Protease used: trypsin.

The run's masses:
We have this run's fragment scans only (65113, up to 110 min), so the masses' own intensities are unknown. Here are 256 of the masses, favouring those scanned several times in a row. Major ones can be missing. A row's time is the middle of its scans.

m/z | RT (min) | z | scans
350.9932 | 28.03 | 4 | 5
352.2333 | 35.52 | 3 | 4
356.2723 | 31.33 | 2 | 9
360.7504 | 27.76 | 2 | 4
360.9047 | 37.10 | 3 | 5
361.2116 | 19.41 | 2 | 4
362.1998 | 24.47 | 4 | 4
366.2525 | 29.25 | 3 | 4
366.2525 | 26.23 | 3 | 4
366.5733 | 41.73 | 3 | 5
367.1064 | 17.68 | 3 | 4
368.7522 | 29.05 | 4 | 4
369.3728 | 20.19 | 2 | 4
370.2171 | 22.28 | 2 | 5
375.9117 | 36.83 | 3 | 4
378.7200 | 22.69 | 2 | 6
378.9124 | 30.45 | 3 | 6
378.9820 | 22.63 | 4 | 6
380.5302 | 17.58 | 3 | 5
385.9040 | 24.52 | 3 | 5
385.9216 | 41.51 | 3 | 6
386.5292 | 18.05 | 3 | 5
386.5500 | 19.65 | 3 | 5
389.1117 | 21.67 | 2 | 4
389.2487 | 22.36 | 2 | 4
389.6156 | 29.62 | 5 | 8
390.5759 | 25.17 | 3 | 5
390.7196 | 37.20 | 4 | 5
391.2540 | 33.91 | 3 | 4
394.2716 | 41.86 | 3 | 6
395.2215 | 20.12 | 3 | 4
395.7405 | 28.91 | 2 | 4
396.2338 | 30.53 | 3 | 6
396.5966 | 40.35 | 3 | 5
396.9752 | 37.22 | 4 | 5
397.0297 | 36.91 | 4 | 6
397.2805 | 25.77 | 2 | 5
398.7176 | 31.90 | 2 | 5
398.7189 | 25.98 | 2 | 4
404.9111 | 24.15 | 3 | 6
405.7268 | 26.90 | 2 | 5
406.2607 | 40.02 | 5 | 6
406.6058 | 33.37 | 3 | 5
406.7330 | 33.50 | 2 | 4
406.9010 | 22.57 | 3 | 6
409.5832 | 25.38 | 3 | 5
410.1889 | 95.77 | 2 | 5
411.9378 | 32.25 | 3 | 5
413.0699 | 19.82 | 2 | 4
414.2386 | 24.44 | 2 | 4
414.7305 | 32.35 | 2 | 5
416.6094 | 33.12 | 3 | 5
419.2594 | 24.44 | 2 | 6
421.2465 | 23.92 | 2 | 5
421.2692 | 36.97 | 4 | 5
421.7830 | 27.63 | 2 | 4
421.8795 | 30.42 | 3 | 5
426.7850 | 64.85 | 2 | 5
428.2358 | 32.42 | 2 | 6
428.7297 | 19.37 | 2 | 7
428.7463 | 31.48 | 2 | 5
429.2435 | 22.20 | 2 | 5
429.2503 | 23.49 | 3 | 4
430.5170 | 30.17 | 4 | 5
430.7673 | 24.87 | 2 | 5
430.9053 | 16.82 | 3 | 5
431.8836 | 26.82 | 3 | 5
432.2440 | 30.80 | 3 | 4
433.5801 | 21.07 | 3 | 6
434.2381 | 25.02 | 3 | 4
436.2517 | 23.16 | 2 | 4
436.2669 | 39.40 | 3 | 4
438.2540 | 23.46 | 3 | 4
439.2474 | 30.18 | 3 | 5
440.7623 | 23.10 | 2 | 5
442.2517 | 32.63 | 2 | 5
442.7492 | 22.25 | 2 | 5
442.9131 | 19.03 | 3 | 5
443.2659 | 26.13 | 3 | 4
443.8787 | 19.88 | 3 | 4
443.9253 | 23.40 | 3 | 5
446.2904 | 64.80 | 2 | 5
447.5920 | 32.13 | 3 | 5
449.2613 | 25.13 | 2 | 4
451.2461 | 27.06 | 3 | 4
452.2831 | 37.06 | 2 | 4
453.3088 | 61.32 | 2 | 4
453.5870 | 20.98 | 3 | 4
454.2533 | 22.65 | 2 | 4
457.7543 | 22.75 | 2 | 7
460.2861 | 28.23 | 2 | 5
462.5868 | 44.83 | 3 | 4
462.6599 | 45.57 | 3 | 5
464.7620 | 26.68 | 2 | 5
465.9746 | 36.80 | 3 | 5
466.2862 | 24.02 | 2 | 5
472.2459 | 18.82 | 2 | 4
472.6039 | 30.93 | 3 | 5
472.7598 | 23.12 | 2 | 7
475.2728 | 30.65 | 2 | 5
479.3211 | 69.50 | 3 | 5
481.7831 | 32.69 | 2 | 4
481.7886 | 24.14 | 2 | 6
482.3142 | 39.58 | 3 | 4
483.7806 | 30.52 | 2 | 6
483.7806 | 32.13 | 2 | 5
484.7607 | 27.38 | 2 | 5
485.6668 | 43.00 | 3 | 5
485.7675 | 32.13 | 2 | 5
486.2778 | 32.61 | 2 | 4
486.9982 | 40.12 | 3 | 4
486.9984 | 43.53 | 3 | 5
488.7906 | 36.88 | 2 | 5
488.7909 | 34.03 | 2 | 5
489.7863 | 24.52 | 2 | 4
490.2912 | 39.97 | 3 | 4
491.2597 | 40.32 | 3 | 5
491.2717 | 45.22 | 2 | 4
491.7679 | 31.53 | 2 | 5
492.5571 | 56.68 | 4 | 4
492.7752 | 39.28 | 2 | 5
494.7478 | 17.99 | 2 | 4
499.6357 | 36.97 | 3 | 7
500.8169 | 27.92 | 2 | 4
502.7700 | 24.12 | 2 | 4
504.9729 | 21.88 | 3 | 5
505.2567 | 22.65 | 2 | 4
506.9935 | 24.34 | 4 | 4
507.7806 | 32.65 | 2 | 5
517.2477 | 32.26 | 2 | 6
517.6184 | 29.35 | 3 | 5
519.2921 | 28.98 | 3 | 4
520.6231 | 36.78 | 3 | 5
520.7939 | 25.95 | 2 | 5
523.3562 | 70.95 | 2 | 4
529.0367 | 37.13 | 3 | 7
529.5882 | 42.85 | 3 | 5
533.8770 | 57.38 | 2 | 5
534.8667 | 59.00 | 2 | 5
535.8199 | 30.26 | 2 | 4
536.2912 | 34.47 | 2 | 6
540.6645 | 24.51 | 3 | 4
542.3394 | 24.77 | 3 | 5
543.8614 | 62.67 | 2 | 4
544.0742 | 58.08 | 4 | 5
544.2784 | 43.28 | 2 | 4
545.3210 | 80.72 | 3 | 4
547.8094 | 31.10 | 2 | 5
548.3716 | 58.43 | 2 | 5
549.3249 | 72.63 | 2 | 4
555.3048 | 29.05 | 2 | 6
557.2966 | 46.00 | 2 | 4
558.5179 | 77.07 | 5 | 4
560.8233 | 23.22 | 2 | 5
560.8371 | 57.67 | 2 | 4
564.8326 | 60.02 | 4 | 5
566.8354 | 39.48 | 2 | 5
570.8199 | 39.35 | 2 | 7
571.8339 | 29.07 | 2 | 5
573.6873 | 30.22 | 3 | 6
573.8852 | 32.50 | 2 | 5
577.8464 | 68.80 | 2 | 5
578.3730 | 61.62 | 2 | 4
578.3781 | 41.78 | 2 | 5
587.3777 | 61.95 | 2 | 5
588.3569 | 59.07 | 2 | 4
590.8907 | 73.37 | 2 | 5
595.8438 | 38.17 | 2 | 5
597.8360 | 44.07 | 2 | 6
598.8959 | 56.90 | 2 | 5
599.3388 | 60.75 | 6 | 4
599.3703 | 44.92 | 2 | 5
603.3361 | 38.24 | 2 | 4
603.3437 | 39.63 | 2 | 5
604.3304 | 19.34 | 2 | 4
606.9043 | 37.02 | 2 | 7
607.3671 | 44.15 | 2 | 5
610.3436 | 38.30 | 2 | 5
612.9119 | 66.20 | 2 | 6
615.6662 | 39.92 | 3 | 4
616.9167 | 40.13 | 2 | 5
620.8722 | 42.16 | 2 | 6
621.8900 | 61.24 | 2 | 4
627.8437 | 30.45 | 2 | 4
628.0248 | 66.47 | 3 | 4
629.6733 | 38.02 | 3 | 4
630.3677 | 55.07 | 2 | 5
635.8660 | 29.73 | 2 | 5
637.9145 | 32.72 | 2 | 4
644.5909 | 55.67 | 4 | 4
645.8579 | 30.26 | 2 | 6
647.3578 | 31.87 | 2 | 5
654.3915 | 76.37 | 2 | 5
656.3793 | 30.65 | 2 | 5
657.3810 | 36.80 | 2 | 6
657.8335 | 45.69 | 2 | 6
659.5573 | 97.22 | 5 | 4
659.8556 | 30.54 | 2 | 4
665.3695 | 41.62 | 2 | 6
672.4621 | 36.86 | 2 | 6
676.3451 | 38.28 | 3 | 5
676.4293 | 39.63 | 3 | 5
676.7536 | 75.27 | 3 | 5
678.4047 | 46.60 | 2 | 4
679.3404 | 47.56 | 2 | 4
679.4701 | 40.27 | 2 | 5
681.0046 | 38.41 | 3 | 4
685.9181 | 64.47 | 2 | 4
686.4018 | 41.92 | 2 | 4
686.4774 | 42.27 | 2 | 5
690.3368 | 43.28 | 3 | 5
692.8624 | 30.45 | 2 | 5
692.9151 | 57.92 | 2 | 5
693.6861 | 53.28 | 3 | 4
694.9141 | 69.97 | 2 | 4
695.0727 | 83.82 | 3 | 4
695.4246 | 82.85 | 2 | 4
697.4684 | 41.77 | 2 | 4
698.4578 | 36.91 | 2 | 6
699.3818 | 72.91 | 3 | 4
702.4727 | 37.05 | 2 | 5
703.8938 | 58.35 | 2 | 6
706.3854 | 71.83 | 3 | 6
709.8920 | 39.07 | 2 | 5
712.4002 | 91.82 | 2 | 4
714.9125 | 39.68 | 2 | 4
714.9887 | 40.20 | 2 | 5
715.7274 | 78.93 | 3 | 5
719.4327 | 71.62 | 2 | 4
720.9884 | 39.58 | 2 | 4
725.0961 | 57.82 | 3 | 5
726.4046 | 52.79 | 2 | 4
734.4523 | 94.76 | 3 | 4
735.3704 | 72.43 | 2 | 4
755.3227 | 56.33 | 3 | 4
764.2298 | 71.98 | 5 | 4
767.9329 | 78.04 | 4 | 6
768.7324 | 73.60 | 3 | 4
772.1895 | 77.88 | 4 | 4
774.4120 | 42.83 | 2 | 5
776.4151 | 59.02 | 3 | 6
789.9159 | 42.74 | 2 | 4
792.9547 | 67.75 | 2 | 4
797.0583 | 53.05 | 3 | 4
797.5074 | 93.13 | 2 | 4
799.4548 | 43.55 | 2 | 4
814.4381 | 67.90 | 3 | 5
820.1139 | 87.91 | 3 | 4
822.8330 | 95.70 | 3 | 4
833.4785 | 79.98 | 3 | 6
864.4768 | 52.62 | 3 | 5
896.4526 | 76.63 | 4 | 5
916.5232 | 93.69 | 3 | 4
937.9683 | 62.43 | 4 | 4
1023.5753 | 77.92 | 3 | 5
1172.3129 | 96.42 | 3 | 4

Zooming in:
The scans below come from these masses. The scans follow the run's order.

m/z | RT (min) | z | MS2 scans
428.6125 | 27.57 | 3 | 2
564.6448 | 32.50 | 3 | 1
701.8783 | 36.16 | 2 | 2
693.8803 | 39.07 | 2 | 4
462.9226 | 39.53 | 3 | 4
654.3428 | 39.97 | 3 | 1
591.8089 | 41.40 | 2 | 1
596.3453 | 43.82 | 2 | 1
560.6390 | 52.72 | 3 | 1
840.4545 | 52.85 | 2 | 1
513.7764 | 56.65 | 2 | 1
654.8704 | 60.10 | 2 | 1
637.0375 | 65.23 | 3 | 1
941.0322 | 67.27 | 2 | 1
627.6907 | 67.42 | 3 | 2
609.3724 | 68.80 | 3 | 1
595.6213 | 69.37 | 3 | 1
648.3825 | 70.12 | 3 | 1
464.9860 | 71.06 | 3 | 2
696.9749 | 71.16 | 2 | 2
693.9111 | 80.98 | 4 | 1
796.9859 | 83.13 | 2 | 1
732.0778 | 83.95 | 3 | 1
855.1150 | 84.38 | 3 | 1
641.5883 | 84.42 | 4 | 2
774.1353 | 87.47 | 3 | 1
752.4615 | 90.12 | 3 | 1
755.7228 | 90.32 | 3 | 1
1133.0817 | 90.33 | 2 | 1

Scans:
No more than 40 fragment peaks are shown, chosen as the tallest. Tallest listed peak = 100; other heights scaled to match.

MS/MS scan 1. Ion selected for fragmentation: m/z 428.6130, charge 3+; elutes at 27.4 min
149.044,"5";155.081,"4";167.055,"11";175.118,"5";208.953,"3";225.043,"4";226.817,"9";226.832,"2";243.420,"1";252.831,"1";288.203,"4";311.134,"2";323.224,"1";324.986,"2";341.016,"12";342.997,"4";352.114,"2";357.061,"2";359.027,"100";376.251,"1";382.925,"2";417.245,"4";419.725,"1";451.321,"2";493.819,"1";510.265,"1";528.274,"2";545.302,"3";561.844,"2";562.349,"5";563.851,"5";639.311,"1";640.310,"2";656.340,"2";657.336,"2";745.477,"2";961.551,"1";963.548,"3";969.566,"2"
Call: unknown

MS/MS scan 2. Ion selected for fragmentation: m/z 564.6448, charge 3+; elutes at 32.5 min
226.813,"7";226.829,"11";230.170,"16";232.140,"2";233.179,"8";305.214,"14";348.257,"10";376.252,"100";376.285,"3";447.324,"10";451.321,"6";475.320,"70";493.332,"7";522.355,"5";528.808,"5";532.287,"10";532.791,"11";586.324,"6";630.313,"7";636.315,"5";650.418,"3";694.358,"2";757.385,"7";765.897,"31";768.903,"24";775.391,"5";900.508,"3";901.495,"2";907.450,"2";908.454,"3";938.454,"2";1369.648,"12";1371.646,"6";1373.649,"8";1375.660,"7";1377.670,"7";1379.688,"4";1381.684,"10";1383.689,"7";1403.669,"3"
Call: (tmtpro)-SEDRYSQAK(tmtpro) 0.90
Fragment matches: tag ion (305.214); y1 (451.321); y2 (522.355); y6++ (528.808); y7++ (586.324); b3 (636.315); y3 (650.418); b4-NH3 (775.391); y5 (900.508); b5-NH3 (938.454)

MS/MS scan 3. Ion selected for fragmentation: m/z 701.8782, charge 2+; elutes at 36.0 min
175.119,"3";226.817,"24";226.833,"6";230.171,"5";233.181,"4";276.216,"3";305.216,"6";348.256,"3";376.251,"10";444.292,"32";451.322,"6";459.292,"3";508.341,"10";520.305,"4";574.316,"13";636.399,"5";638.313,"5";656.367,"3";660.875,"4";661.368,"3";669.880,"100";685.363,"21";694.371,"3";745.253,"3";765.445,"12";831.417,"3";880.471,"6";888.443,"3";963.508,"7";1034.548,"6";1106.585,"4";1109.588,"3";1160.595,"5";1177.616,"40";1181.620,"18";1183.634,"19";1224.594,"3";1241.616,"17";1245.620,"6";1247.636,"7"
Call: (tmtpro)-AM(ox)DEQGK(tmtpro) 0.90
Fragment matches: tag ion (305.216); a1 (348.256); b1 (376.251); y1 (451.322); b2-CH4SO (459.292); y2 (508.341); b3-CH4SO (574.316); y3 (636.399); b3 (638.313); prec-CH4SO++ (669.880); y4 (765.445); b5-CH4SO (831.417); y5 (880.471); b6-CH4SO (888.443); y6-CH4SO (963.508)

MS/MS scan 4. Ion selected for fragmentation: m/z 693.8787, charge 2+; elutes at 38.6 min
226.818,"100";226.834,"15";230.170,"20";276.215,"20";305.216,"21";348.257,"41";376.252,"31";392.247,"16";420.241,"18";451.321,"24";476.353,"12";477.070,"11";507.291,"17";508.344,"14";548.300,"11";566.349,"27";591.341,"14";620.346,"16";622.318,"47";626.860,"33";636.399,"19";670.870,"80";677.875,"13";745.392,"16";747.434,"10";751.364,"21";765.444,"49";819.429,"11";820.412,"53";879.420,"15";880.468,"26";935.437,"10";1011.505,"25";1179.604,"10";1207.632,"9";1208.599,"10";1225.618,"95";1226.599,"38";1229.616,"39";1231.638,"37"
Relative to scan 3, this peptide measures about 16.00 Da lighter. The peaks in common include scan 3's b1, y1, y2, y3, y4 and y5. Moved by the same mass: scan 3's b3 to 622.318.
Call: (tmtpro)-AMDEQGK(tmtpro) 0.99
Fragment matches: tag ion (305.216); a1 (348.257); b1 (376.252); y1 (451.321); b2 (507.291); y2 (508.344); b3 (622.318); y3 (636.399); y4-H2O (747.434); b4 (751.364); y4 (765.444); b5 (879.420); y5 (880.468); y6 (1011.505)

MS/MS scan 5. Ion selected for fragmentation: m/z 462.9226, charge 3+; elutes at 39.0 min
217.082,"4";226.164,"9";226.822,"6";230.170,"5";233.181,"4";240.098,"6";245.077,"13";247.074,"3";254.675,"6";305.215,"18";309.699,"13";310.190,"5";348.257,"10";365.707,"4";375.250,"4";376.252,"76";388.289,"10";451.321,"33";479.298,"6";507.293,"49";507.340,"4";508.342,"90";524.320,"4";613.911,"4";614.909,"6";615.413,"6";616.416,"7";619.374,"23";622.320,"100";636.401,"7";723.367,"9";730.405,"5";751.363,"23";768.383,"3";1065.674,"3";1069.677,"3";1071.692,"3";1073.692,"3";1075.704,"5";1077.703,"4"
The same neutral mass as scan 4, in a different charge state and at about the same time. The peaks in common include scan 4's b1, b2, b3, b4, y1, y2 and y3.
Call: (tmtpro)-AMDEQGK(tmtpro) 0.99
Fragment matches: int(DE-CO) (217.082); y1++ (226.164); int(DE) (245.077); int(MD) (247.074); y2++ (254.675); tag ion (305.215); y3-NH3++ (310.190); a1 (348.257); b1 (376.252); y1 (451.321); a2 (479.298); b2 (507.293); y2 (508.342); y3-NH3 (619.374); b3 (622.320); y3 (636.401); a4 (723.367); b4 (751.363)

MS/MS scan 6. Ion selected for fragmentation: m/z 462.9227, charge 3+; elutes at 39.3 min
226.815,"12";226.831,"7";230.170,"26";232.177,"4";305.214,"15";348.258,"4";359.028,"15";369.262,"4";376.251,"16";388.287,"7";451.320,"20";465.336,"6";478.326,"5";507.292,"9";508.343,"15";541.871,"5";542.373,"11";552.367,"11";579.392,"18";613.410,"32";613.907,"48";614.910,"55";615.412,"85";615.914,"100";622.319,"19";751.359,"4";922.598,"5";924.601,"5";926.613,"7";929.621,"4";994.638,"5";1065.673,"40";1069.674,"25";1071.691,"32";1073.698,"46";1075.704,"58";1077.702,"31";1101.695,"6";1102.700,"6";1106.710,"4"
Same precursor as scan 5 and at about the same time. Shared peaks include that scan's b1, b2, b3, b4, y1 and y2.
Call: (tmtpro)-AMDEQGK(tmtpro) 0.90
Fragment matches: tag ion (305.214); a1 (348.258); b1 (376.251); y1 (451.320); b2 (507.292); y2 (508.343); b3 (622.319); b4 (751.359)

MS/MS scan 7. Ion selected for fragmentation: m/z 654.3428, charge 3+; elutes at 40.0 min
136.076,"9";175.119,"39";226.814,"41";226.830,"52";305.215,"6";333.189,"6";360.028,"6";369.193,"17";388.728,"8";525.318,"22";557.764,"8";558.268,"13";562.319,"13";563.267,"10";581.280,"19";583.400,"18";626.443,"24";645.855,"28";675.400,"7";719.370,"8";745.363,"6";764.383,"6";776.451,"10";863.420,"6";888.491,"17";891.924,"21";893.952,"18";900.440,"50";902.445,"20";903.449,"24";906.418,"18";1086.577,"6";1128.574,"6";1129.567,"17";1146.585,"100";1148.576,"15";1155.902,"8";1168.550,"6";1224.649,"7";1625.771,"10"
Call: (tmtpro)-EQITYVADRPGHDR 0.99
Fragment matches: Y immonium (136.076); y1 (175.119); tag ion (305.215); y6++ (369.193); b2 (562.319); y5-H2O (563.267); y5 (581.280); b3 (675.400); y6-H2O (719.370); y13++ (764.383); b4 (776.451); b13++ (893.952); y8-NH3 (906.418); y10-NH3 (1168.550); b8 (1224.649)

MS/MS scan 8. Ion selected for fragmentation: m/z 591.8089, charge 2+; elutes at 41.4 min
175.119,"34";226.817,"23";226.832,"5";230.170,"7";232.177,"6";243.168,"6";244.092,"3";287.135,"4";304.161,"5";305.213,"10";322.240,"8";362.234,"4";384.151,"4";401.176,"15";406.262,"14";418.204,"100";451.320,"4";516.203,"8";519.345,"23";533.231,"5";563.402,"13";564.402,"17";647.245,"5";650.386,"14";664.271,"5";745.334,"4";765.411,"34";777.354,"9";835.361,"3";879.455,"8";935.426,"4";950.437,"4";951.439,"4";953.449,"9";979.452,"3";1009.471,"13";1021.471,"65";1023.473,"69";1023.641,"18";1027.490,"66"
Call: (tmtpro)-TLMDNER 0.99
Fragment matches: y1 (175.119); int(NE) (244.092); y2-NH3 (287.135); y2 (304.161); tag ion (305.213); y3-NH3 (401.176); b1 (406.262); y3 (418.204); y4-NH3 (516.203); b2 (519.345); y4 (533.231); y5-NH3 (647.245); b3 (650.386); y5 (664.271); b4 (765.411); y6 (777.354); b5 (879.455)

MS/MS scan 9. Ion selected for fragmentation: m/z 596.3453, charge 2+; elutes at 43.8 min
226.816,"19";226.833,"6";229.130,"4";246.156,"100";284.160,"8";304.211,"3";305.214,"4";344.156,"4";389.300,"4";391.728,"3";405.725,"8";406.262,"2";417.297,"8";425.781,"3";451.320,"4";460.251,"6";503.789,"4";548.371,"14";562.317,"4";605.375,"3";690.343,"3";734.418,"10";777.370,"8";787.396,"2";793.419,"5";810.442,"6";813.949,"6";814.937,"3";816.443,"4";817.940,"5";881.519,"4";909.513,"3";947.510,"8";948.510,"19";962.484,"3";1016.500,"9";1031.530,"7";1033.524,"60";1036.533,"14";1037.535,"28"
Call: not identified

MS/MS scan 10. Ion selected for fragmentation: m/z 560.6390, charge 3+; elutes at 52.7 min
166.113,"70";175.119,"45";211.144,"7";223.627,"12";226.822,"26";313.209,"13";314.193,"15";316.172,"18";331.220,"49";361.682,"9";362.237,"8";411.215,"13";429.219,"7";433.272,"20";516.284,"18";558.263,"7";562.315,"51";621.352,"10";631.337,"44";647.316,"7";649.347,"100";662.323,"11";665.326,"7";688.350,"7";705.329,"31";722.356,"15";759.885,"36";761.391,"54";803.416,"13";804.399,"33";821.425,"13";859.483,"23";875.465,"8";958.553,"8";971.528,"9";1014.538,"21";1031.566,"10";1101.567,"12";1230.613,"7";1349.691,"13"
Call: (tmtpro)-GAESPIVFEDRR 0.99
Fragment matches: y2++ (166.113); y1 (175.119); int(PI) (211.144); y3++ (223.627); y2-H2O (313.209); y2-NH3 (314.193); y2 (331.220); y5++ (361.682); b1 (362.237); y6++ (411.215); y3-NH3 (429.219); b2 (433.272); y8++ (516.284); y4-NH3 (558.263); b3 (562.315); a4 (621.352); b4-H2O (631.337); b4 (649.347); y5-NH3 (705.329); y5 (722.356); y6-H2O (803.416); y6-NH3 (804.399); y6 (821.425); b6 (859.483); b7 (958.553); y8-NH3 (1014.538); y8 (1031.566); y9-NH3 (1101.567); y10-NH3 (1230.613); b10 (1349.691)

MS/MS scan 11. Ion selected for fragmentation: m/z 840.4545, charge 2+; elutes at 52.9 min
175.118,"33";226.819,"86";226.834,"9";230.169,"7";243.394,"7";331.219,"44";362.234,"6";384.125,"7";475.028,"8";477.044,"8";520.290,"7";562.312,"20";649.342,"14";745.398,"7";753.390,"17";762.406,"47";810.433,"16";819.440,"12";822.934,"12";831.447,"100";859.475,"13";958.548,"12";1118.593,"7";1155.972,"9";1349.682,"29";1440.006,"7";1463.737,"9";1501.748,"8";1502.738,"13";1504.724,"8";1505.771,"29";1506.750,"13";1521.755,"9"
Same neutral mass as scan 10, in a different charge state and at about the same time. The peaks in common include scan 10's b1, b3, b4, b6, b7, b10, y1 and y2.
Call: (tmtpro)-GAESPIVFEDRR 0.99
Fragment matches: y1 (175.118); y2 (331.219); b1 (362.234); b3 (562.312); b4 (649.342); b11++ (753.390); prec-H2O++ (831.447); b6 (859.475); b7 (958.548); y9 (1118.593); b10 (1349.682); b11 (1505.771)

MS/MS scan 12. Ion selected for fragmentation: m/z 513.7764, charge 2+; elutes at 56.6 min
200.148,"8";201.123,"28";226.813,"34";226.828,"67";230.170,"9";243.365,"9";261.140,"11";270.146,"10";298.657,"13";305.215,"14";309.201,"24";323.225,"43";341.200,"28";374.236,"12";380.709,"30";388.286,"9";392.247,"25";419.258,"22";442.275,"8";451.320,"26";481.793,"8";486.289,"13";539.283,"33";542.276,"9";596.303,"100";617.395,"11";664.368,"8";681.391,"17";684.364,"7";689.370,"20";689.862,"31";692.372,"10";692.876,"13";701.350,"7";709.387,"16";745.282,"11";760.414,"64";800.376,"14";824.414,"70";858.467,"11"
Call: (tmtpro)-SM(ox)GIDIA 0.60; or anything else 0.40
Fragment matches: tag ion (305.215); b1 (392.247); b2 (539.283); b3 (596.303); a4 (681.391); b4 (709.387); b5-CH4SO (760.414); b5 (824.414)

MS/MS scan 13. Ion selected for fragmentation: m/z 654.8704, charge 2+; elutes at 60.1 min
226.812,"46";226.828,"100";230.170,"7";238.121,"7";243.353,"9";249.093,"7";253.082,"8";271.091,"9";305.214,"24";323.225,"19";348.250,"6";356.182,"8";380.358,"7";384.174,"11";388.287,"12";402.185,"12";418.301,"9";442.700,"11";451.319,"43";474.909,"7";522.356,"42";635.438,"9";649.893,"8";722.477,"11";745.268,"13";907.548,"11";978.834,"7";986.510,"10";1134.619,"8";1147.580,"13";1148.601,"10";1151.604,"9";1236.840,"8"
Call: unassigned

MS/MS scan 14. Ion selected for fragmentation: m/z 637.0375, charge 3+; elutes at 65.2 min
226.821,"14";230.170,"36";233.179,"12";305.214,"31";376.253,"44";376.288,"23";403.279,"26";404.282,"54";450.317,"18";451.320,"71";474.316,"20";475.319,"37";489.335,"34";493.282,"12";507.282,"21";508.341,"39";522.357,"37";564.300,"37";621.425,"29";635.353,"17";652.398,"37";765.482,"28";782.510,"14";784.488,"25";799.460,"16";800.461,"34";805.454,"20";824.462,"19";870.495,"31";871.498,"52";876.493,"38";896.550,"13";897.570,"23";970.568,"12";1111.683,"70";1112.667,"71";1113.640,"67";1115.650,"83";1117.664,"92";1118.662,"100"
Call: (tmtpro)-AMQLGAHNFIAK(tmtpro) 0.99
Fragment matches: tag ion (305.214); b1 (376.253); y1 (451.320); b7++ (507.282); y2 (522.357); b8++ (564.300); b3 (635.353); y4-NH3 (765.482); y4 (782.510); b5 (805.454); b6 (876.493); y5 (896.550)

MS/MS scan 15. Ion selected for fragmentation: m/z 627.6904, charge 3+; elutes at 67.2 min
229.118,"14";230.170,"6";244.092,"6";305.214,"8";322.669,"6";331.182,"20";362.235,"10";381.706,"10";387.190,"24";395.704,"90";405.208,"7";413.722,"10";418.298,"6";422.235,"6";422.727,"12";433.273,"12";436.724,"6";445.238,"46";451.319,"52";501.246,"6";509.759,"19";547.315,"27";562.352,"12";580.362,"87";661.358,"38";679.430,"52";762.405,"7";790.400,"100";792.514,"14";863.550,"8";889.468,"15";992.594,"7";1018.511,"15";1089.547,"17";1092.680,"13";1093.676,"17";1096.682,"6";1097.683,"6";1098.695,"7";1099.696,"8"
Call: (tmtpro)-GANNEVEALVEK(tmtpro) 0.99
Fragment matches: int(EV) (229.118); int(NE) (244.092); tag ion (305.214); b1 (362.235); b2 (433.273); y1 (451.319); b3 (547.315); y2-H2O (562.352); y2 (580.362); b4 (661.358); y3 (679.430); a5 (762.405); b5 (790.400); y4 (792.514); y5 (863.550); b6 (889.468); y6 (992.594); b7 (1018.511); b8 (1089.547)

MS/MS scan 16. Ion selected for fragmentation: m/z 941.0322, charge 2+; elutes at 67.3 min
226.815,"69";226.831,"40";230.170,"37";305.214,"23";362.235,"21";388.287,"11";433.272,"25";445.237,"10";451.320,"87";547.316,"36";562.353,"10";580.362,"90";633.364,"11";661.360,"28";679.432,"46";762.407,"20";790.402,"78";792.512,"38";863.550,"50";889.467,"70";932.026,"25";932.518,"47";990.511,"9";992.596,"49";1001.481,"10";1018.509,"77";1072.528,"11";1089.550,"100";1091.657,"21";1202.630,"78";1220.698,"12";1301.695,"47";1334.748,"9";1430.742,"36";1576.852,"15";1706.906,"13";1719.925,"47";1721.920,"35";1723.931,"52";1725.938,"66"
The same neutral mass as scan 15, in a different charge state and at about the same time. Recurring here: scan 15's b7, b8, y1, y2, y3, y4, y5 and y6.
Call: (tmtpro)-GANNEVEALVEK(tmtpro) 0.99
Fragment matches: tag ion (305.214); b1 (362.235); b2 (433.272); y1 (451.320); b3 (547.316); y2-H2O (562.353); y2 (580.362); a4 (633.364); b4 (661.360); y3 (679.432); a5 (762.407); b5 (790.402); y4 (792.512); y5 (863.550); b6 (889.467); prec-H2O++ (932.026); prec-NH3++ (932.518); a7 (990.511); y6 (992.596); b7-NH3 (1001.481); b7 (1018.509); b8-NH3 (1072.528); b8 (1089.550); y7 (1091.657); b9 (1202.630); y8 (1220.698); b10 (1301.695); y9 (1334.748); b11 (1430.742)

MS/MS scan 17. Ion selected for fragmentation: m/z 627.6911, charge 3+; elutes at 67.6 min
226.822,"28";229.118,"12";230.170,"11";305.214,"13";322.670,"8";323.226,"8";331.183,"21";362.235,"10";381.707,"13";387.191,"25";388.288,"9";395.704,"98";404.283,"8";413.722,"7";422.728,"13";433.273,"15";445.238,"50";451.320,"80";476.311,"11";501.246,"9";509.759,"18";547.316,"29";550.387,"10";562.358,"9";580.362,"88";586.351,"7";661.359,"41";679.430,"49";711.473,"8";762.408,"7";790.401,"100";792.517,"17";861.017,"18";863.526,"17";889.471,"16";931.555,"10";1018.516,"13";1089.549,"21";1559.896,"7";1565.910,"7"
Same neutral mass as scan 16, at another charge and at about the same time. Shared peaks include that scan's b5, b6, b7, b8, y1, y2, y3 and y4.
Call: (tmtpro)-GANNEVEALVEK(tmtpro) 0.99
Fragment matches: int(EV) (229.118); tag ion (305.214); b1 (362.235); b2 (433.273); y1 (451.320); b3 (547.316); y2 (580.362); b4 (661.359); y3 (679.430); a5 (762.408); b5 (790.401); y4 (792.517); b6 (889.471); b7 (1018.516); b8 (1089.549)

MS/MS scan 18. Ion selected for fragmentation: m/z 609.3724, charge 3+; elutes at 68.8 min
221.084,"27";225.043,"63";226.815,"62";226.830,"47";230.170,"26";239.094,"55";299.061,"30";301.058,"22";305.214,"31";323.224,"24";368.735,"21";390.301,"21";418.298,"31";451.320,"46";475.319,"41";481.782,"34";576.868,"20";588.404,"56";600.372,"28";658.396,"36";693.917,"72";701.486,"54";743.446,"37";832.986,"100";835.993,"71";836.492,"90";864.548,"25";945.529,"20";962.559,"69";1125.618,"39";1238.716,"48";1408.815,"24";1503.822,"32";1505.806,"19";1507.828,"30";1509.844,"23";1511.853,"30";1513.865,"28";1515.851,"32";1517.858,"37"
Call: (tmtpro)-LGILYPEK(tmtpro)ER 0.99
Fragment matches: tag ion (305.214); y3++ (368.735); a1 (390.301); b1 (418.298); b2 (475.319); y5++ (481.782); b3 (588.404); b4 (701.486); b5 (864.548); y5-NH3 (945.529); y5 (962.559); y6 (1125.618); y7 (1238.716); y9 (1408.815)

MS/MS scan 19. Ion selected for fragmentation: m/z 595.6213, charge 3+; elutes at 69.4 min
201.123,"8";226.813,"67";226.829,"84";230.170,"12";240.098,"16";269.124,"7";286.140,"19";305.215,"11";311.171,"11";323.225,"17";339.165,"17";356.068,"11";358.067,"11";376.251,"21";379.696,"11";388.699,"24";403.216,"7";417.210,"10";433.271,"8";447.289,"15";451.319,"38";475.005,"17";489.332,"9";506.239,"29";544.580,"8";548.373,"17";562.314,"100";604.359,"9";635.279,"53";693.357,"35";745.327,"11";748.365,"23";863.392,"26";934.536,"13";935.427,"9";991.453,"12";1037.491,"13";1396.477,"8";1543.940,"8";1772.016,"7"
Call: (tmtpro)-AADMTGADIEAMT(fo)R 0.85; or anything else 0.15
Fragment matches: tag ion (305.215); b1 (376.251); b2 (447.289); y4 (506.239); b3 (562.314); y5 (635.279); b4 (693.357); y6 (748.365); y7 (863.392); y9 (991.453); b8 (1037.491)

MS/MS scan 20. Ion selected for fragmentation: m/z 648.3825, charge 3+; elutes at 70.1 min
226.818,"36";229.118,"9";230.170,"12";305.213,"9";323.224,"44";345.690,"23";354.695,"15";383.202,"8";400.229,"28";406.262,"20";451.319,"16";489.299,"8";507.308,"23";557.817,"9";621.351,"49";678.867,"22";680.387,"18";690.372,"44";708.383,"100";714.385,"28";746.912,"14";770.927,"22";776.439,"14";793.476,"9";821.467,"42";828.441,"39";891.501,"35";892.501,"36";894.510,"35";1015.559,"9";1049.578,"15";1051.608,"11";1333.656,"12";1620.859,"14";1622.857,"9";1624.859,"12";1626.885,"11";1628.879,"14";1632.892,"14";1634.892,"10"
Call: (tmtpro)-FANRVPLQFDK(tmtpro) 0.65; or (tmtpro)-TASTRAEMARIK(tmtpro) 0.10; or anything else 0.25
Fragment matches, taking the likeliest candidate: tag ion (305.213); y1 (451.319); b9-H2O++ (680.387); b10++ (746.912); b4-NH3 (776.439); b4 (793.476); y6 (1051.608)

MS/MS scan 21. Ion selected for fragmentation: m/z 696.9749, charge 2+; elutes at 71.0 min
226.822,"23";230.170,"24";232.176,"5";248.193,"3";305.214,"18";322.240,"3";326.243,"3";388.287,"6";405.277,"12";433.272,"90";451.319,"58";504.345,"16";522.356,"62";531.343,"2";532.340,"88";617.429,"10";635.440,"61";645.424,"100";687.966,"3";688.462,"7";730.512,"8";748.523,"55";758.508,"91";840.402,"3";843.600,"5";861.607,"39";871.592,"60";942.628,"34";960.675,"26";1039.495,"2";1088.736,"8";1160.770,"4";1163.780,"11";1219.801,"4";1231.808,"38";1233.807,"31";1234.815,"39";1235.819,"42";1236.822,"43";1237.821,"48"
Call: (tmtpro)-QVIILAK(tmtpro) 0.95
Fragment matches: tag ion (305.214); int(VII) (326.243); a1 (405.277); b1 (433.272); y1 (451.319); a2 (504.345); y2 (522.356); b2 (532.340); a3 (617.429); y3 (635.440); b3 (645.424); prec-H2O++ (687.966); prec-NH3++ (688.462); y4-H2O (730.512); y4 (748.523); b4 (758.508); a5 (843.600); y5 (861.607); b5 (871.592); b6 (942.628); y6 (960.675)

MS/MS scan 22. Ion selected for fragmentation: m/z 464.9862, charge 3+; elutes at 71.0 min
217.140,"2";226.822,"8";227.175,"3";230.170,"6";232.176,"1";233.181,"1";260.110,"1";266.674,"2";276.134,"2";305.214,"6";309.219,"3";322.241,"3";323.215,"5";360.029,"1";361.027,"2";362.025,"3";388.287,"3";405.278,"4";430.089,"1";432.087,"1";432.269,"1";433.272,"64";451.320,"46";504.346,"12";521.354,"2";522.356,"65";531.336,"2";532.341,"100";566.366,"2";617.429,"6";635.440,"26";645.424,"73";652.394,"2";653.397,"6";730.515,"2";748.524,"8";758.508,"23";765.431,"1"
Same neutral mass as scan 21, at another charge and at about the same time. The peaks in common include that scan's b1, b2, b3, b4, y1, y2, y3 and y4.
Call: (tmtpro)-QVIILAK(tmtpro) 0.95
Fragment matches: int(II) (227.175); tag ion (305.214); a1 (405.278); b1 (433.272); y1 (451.320); a2 (504.346); y2 (522.356); b2 (532.341); a3 (617.429); y3 (635.440); b3 (645.424); y4-H2O (730.515); y4 (748.524); b4 (758.508)

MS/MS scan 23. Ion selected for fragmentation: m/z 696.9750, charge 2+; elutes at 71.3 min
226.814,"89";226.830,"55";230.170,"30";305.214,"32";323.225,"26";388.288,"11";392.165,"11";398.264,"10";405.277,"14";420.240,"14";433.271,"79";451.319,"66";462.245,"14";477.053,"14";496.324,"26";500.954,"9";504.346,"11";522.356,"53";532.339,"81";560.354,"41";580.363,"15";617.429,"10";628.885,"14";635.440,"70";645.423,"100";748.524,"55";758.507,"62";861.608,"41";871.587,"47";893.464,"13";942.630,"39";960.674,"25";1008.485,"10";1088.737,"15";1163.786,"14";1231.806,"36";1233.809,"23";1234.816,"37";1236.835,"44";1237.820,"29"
Same precursor as scan 21 and at about the same time. Shared peaks include that scan's b5, b6, y1, y2, y3, y4, y5 and y6.
Call: (tmtpro)-QVIILAK(tmtpro) 0.95
Fragment matches: tag ion (305.214); a1 (405.277); b1 (433.271); y1 (451.319); a2 (504.346); y2 (522.356); b2 (532.339); a3 (617.429); y3 (635.440); b3 (645.423); y4 (748.524); b4 (758.507); y5 (861.608); b5 (871.587); b6 (942.630); y6 (960.674)

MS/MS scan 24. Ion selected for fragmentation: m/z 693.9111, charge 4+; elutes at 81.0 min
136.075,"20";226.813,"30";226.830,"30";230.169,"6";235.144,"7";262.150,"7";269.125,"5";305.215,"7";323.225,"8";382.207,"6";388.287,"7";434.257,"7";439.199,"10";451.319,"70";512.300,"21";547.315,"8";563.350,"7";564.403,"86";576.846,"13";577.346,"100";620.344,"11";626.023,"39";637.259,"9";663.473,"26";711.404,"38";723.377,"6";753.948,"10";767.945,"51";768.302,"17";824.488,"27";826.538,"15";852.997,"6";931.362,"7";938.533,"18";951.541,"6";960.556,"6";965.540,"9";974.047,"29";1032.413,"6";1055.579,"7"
Call: (tmtpro)-EWTK(tmtpro)PGNLIGNGAYVLK(tmtpro) 0.99
Fragment matches: Y immonium (136.075); int(PGN) (269.125); tag ion (305.215); int(PGNL) (382.207); b1 (434.257); y1 (451.319); y2 (564.403); b4++ (577.346); y3 (663.473); b7++ (711.404); b8++ (767.945); b9++ (824.488); y4 (826.538); b10++ (852.997); b12++ (938.533); b13-NH3++ (965.540); b13++ (974.047); b14++ (1055.579)

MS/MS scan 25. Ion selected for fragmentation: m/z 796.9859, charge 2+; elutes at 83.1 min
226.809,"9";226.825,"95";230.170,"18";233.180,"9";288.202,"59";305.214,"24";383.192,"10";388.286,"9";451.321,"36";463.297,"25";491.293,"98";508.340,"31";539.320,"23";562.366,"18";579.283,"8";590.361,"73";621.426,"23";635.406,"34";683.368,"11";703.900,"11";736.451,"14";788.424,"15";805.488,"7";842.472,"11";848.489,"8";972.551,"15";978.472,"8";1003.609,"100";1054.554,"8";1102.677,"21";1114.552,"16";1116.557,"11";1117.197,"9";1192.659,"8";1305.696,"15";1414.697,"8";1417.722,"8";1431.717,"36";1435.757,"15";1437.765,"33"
Call: (tmtpro)-WVPGLDIGK(tmtpro) 0.99
Fragment matches: tag ion (305.214); int(PGLD) (383.192); y1 (451.321); a1 (463.297); b1 (491.293); y2 (508.340); a2 (562.366); b2 (590.361); y3 (621.426); y4 (736.451); b6 (972.551); y7 (1003.609); y8 (1102.677)

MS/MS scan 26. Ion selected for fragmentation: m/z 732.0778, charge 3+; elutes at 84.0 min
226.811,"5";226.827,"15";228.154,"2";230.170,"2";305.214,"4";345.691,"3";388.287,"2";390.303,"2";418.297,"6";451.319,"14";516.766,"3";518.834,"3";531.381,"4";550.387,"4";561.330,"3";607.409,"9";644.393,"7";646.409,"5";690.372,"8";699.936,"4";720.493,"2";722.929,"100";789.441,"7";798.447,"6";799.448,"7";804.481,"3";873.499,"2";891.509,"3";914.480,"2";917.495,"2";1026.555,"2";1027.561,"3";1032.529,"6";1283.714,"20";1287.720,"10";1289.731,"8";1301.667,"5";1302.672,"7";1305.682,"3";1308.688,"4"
Call: (tmtpro)-GAQEVQDIEAELGVK(tmtpro) 0.99
Fragment matches: tag ion (305.214); y1 (451.319); y2 (550.387); b3 (561.330); y3 (607.409); b4 (690.372); y4 (720.493); b5 (789.441); b6 (917.495); b7 (1032.529)

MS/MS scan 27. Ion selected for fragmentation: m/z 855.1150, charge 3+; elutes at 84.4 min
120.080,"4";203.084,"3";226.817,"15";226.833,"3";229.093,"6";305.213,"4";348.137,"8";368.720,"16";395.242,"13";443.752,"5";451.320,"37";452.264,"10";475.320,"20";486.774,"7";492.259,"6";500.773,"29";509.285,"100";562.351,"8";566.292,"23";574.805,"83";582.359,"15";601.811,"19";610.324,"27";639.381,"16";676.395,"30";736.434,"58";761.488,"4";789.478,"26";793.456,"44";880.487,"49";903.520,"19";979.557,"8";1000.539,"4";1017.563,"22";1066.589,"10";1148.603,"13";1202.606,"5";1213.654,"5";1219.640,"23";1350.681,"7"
Call: (tmtpro)-GISNLNNMAMFSVSGPGMK(tmtpro) 0.99
Fragment matches: F immonium (120.080); int(MA) (203.084); int(NN) (229.093); tag ion (305.213); y4++ (368.720); y1 (451.320); b2 (475.320); b3 (562.351); y2 (582.359); y3 (639.381); b4 (676.395); y4 (736.434); a5 (761.488); b5 (789.478); y5 (793.456); y6 (880.487); b6 (903.520); y7 (979.557); b7-NH3 (1000.539); b7 (1017.563); y8 (1066.589); b8 (1148.603); b9-NH3 (1202.606); y9 (1213.654); b9 (1219.640); b10 (1350.681)

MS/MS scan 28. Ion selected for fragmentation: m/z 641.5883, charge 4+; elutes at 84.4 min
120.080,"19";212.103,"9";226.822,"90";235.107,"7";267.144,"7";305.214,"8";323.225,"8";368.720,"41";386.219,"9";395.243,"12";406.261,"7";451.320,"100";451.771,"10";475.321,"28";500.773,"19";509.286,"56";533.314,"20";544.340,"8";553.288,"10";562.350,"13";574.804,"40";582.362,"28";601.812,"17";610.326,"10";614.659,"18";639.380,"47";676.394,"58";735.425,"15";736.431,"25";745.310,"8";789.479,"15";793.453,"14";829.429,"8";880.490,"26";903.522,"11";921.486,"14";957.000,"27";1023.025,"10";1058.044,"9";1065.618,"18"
Same neutral mass as scan 27, at another charge and at about the same time. Recurring here: scan 27's b6, y1, y2, y3, y4, y4++, y5 and y6.
Call: (tmtpro)-GISNLNNMAMFSVSGPGMK(tmtpro) 0.99
Fragment matches: F immonium (120.080); int(GPG) (212.103); int(FS) (235.107); tag ion (305.214); y4++ (368.720); y1 (451.320); b2 (475.321); b3-H2O (544.340); b3 (562.350); y2 (582.362); y3 (639.380); b4 (676.394); y4 (736.431); b5 (789.479); y5 (793.453); y6 (880.490); b6 (903.522)

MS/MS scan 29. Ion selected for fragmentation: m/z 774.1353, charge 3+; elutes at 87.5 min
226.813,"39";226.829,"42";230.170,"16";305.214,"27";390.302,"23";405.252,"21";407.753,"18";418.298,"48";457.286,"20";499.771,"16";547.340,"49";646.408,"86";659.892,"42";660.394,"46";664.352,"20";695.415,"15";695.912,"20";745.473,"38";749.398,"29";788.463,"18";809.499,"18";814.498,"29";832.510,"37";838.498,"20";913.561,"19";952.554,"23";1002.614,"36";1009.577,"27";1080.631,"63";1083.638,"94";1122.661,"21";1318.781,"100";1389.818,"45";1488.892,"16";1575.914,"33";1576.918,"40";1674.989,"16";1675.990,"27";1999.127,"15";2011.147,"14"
Call: (tmtpro)-IEVVSVAPVLAEAMK(tmtpro)R 0.99
Fragment matches: tag ion (305.214); a1 (390.302); y4++ (405.252); b1 (418.298); b2 (547.340); b3 (646.408); y9++ (659.892); y9++ iso1 (660.394); y10++ (695.415); y10++ iso1 (695.912); b4 (745.473); y12++ (788.463); y4 (809.499); b5-H2O (814.498); b5 (832.510); b6-H2O (913.561); b7 (1002.614); y6 (1009.577); y7 (1122.661); y9 (1318.781); y10 (1389.818); y11 (1488.892); y12 (1575.914); y12 iso1 (1576.918); y13 (1674.989); y13 iso1 (1675.990)

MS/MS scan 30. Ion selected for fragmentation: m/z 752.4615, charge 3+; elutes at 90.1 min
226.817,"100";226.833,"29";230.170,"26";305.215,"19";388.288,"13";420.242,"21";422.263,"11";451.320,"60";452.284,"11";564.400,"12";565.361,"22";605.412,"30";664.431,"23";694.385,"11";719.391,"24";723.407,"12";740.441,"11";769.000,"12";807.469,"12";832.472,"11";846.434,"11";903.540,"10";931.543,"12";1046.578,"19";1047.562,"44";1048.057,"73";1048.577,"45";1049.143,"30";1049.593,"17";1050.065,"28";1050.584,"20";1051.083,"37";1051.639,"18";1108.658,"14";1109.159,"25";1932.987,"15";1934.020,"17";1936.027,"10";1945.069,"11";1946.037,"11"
Call: (tmtpro)-DLADLVDK(tmtpro)IVNK(tmtpro) 0.99
Fragment matches: tag ion (305.215); b1 (420.242); y1 (451.320); y2 (565.361); y5++ (605.412); y3 (664.431); b4 (719.391); y8++ (769.000); b5 (832.472); b6 (931.543); b7 (1046.578)

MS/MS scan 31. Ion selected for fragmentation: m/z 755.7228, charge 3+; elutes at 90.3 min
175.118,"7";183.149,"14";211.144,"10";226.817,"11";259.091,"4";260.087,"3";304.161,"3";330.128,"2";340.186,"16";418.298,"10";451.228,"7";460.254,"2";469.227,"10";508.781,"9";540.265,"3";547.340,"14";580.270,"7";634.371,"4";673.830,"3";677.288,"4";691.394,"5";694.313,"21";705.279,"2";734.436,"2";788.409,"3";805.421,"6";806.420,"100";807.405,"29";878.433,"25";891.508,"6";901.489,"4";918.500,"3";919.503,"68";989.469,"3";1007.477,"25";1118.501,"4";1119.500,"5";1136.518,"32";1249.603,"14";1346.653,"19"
Call: (tmtpro)-LESGDLPLEEALNEFER 0.99
Fragment matches: y1 (175.118); int(LP-CO) (183.149); int(LP) (211.144); int(EE) (259.091); int(SGD) (260.087); y2 (304.161); int(EEA) (330.128); int(PLE) (340.186); b1 (418.298); y3 (451.228); int(PLEE) (469.227); int(PLEEA) (540.265); b2 (547.340); y4 (580.270); b3 (634.371); y11++ (673.830); y5-NH3 (677.288); b4 (691.394); y5 (694.313); b5-H2O (788.409); b5 (806.420); y7 (878.433); a6 (891.508); b6-H2O (901.489); b6 (919.503); y8-H2O (989.469); y8 (1007.477); y9-H2O (1118.501); y9-NH3 (1119.500); y9 (1136.518); y10 (1249.603); y11 (1346.653)

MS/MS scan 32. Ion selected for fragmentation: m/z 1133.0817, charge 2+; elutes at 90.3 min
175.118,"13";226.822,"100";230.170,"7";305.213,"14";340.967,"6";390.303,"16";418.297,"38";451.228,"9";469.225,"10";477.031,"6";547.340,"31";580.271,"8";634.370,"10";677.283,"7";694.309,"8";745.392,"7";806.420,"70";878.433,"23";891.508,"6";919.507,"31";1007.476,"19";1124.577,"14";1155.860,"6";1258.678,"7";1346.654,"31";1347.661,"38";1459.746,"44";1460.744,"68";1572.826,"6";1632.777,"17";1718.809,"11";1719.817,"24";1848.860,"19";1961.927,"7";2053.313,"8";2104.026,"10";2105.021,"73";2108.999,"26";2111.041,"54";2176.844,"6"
Same neutral mass as scan 31, at another charge and at about the same time. The peaks in common include that scan's b6, y1, y3, y4, y5, y7, y8 and y11.
Call: (tmtpro)-LESGDLPLEEALNEFER 0.99
Fragment matches: y1 (175.118); tag ion (305.213); a1 (390.303); b1 (418.297); y3 (451.228); int(PLEE) (469.225); b2 (547.340); y4 (580.271); b3 (634.370); y5-NH3 (677.283); y5 (694.309); b5 (806.420); y7 (878.433); a6 (891.508); b6 (919.507); y8 (1007.476); b9 (1258.678); y11 (1346.654); y11 iso1 (1347.661); y12 (1459.746); y12 iso1 (1460.744); y15 (1718.809)

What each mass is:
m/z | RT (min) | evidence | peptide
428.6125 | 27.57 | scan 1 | unlabelled
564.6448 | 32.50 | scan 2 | (tmtpro)-SEDRYSQAK(tmtpro)
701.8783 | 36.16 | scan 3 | (tmtpro)-AM(ox)DEQGK(tmtpro)
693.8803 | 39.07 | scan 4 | (tmtpro)-AMDEQGK(tmtpro)
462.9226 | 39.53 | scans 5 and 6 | (tmtpro)-AMDEQGK(tmtpro)
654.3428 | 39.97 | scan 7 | (tmtpro)-EQITYVADRPGHDR
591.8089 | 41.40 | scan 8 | (tmtpro)-TLMDNER
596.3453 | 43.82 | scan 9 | unlabelled
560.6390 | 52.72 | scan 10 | (tmtpro)-GAESPIVFEDRR
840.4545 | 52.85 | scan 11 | (tmtpro)-GAESPIVFEDRR
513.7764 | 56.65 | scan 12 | (tmtpro)-SM(ox)GIDIA (uncertain)
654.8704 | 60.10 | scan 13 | unlabelled
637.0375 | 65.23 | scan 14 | (tmtpro)-AMQLGAHNFIAK(tmtpro)
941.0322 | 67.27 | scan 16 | (tmtpro)-GANNEVEALVEK(tmtpro)
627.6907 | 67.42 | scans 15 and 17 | (tmtpro)-GANNEVEALVEK(tmtpro)
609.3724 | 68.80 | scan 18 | (tmtpro)-LGILYPEK(tmtpro)ER
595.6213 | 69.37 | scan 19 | (tmtpro)-AADMTGADIEAMT(fo)R
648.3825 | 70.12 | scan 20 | (tmtpro)-FANRVPLQFDK(tmtpro) (uncertain)
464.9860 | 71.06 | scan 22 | (tmtpro)-QVIILAK(tmtpro)
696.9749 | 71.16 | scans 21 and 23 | (tmtpro)-QVIILAK(tmtpro)
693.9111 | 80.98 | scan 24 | (tmtpro)-EWTK(tmtpro)PGNLIGNGAYVLK(tmtpro)
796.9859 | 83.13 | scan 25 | (tmtpro)-WVPGLDIGK(tmtpro)
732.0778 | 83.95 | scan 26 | (tmtpro)-GAQEVQDIEAELGVK(tmtpro)
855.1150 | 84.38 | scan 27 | (tmtpro)-GISNLNNMAMFSVSGPGMK(tmtpro)
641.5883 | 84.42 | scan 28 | (tmtpro)-GISNLNNMAMFSVSGPGMK(tmtpro)
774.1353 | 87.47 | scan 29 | (tmtpro)-IEVVSVAPVLAEAMK(tmtpro)R
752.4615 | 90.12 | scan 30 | (tmtpro)-DLADLVDK(tmtpro)IVNK(tmtpro)
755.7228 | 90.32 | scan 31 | (tmtpro)-LESGDLPLEEALNEFER
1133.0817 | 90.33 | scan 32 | (tmtpro)-LESGDLPLEEALNEFER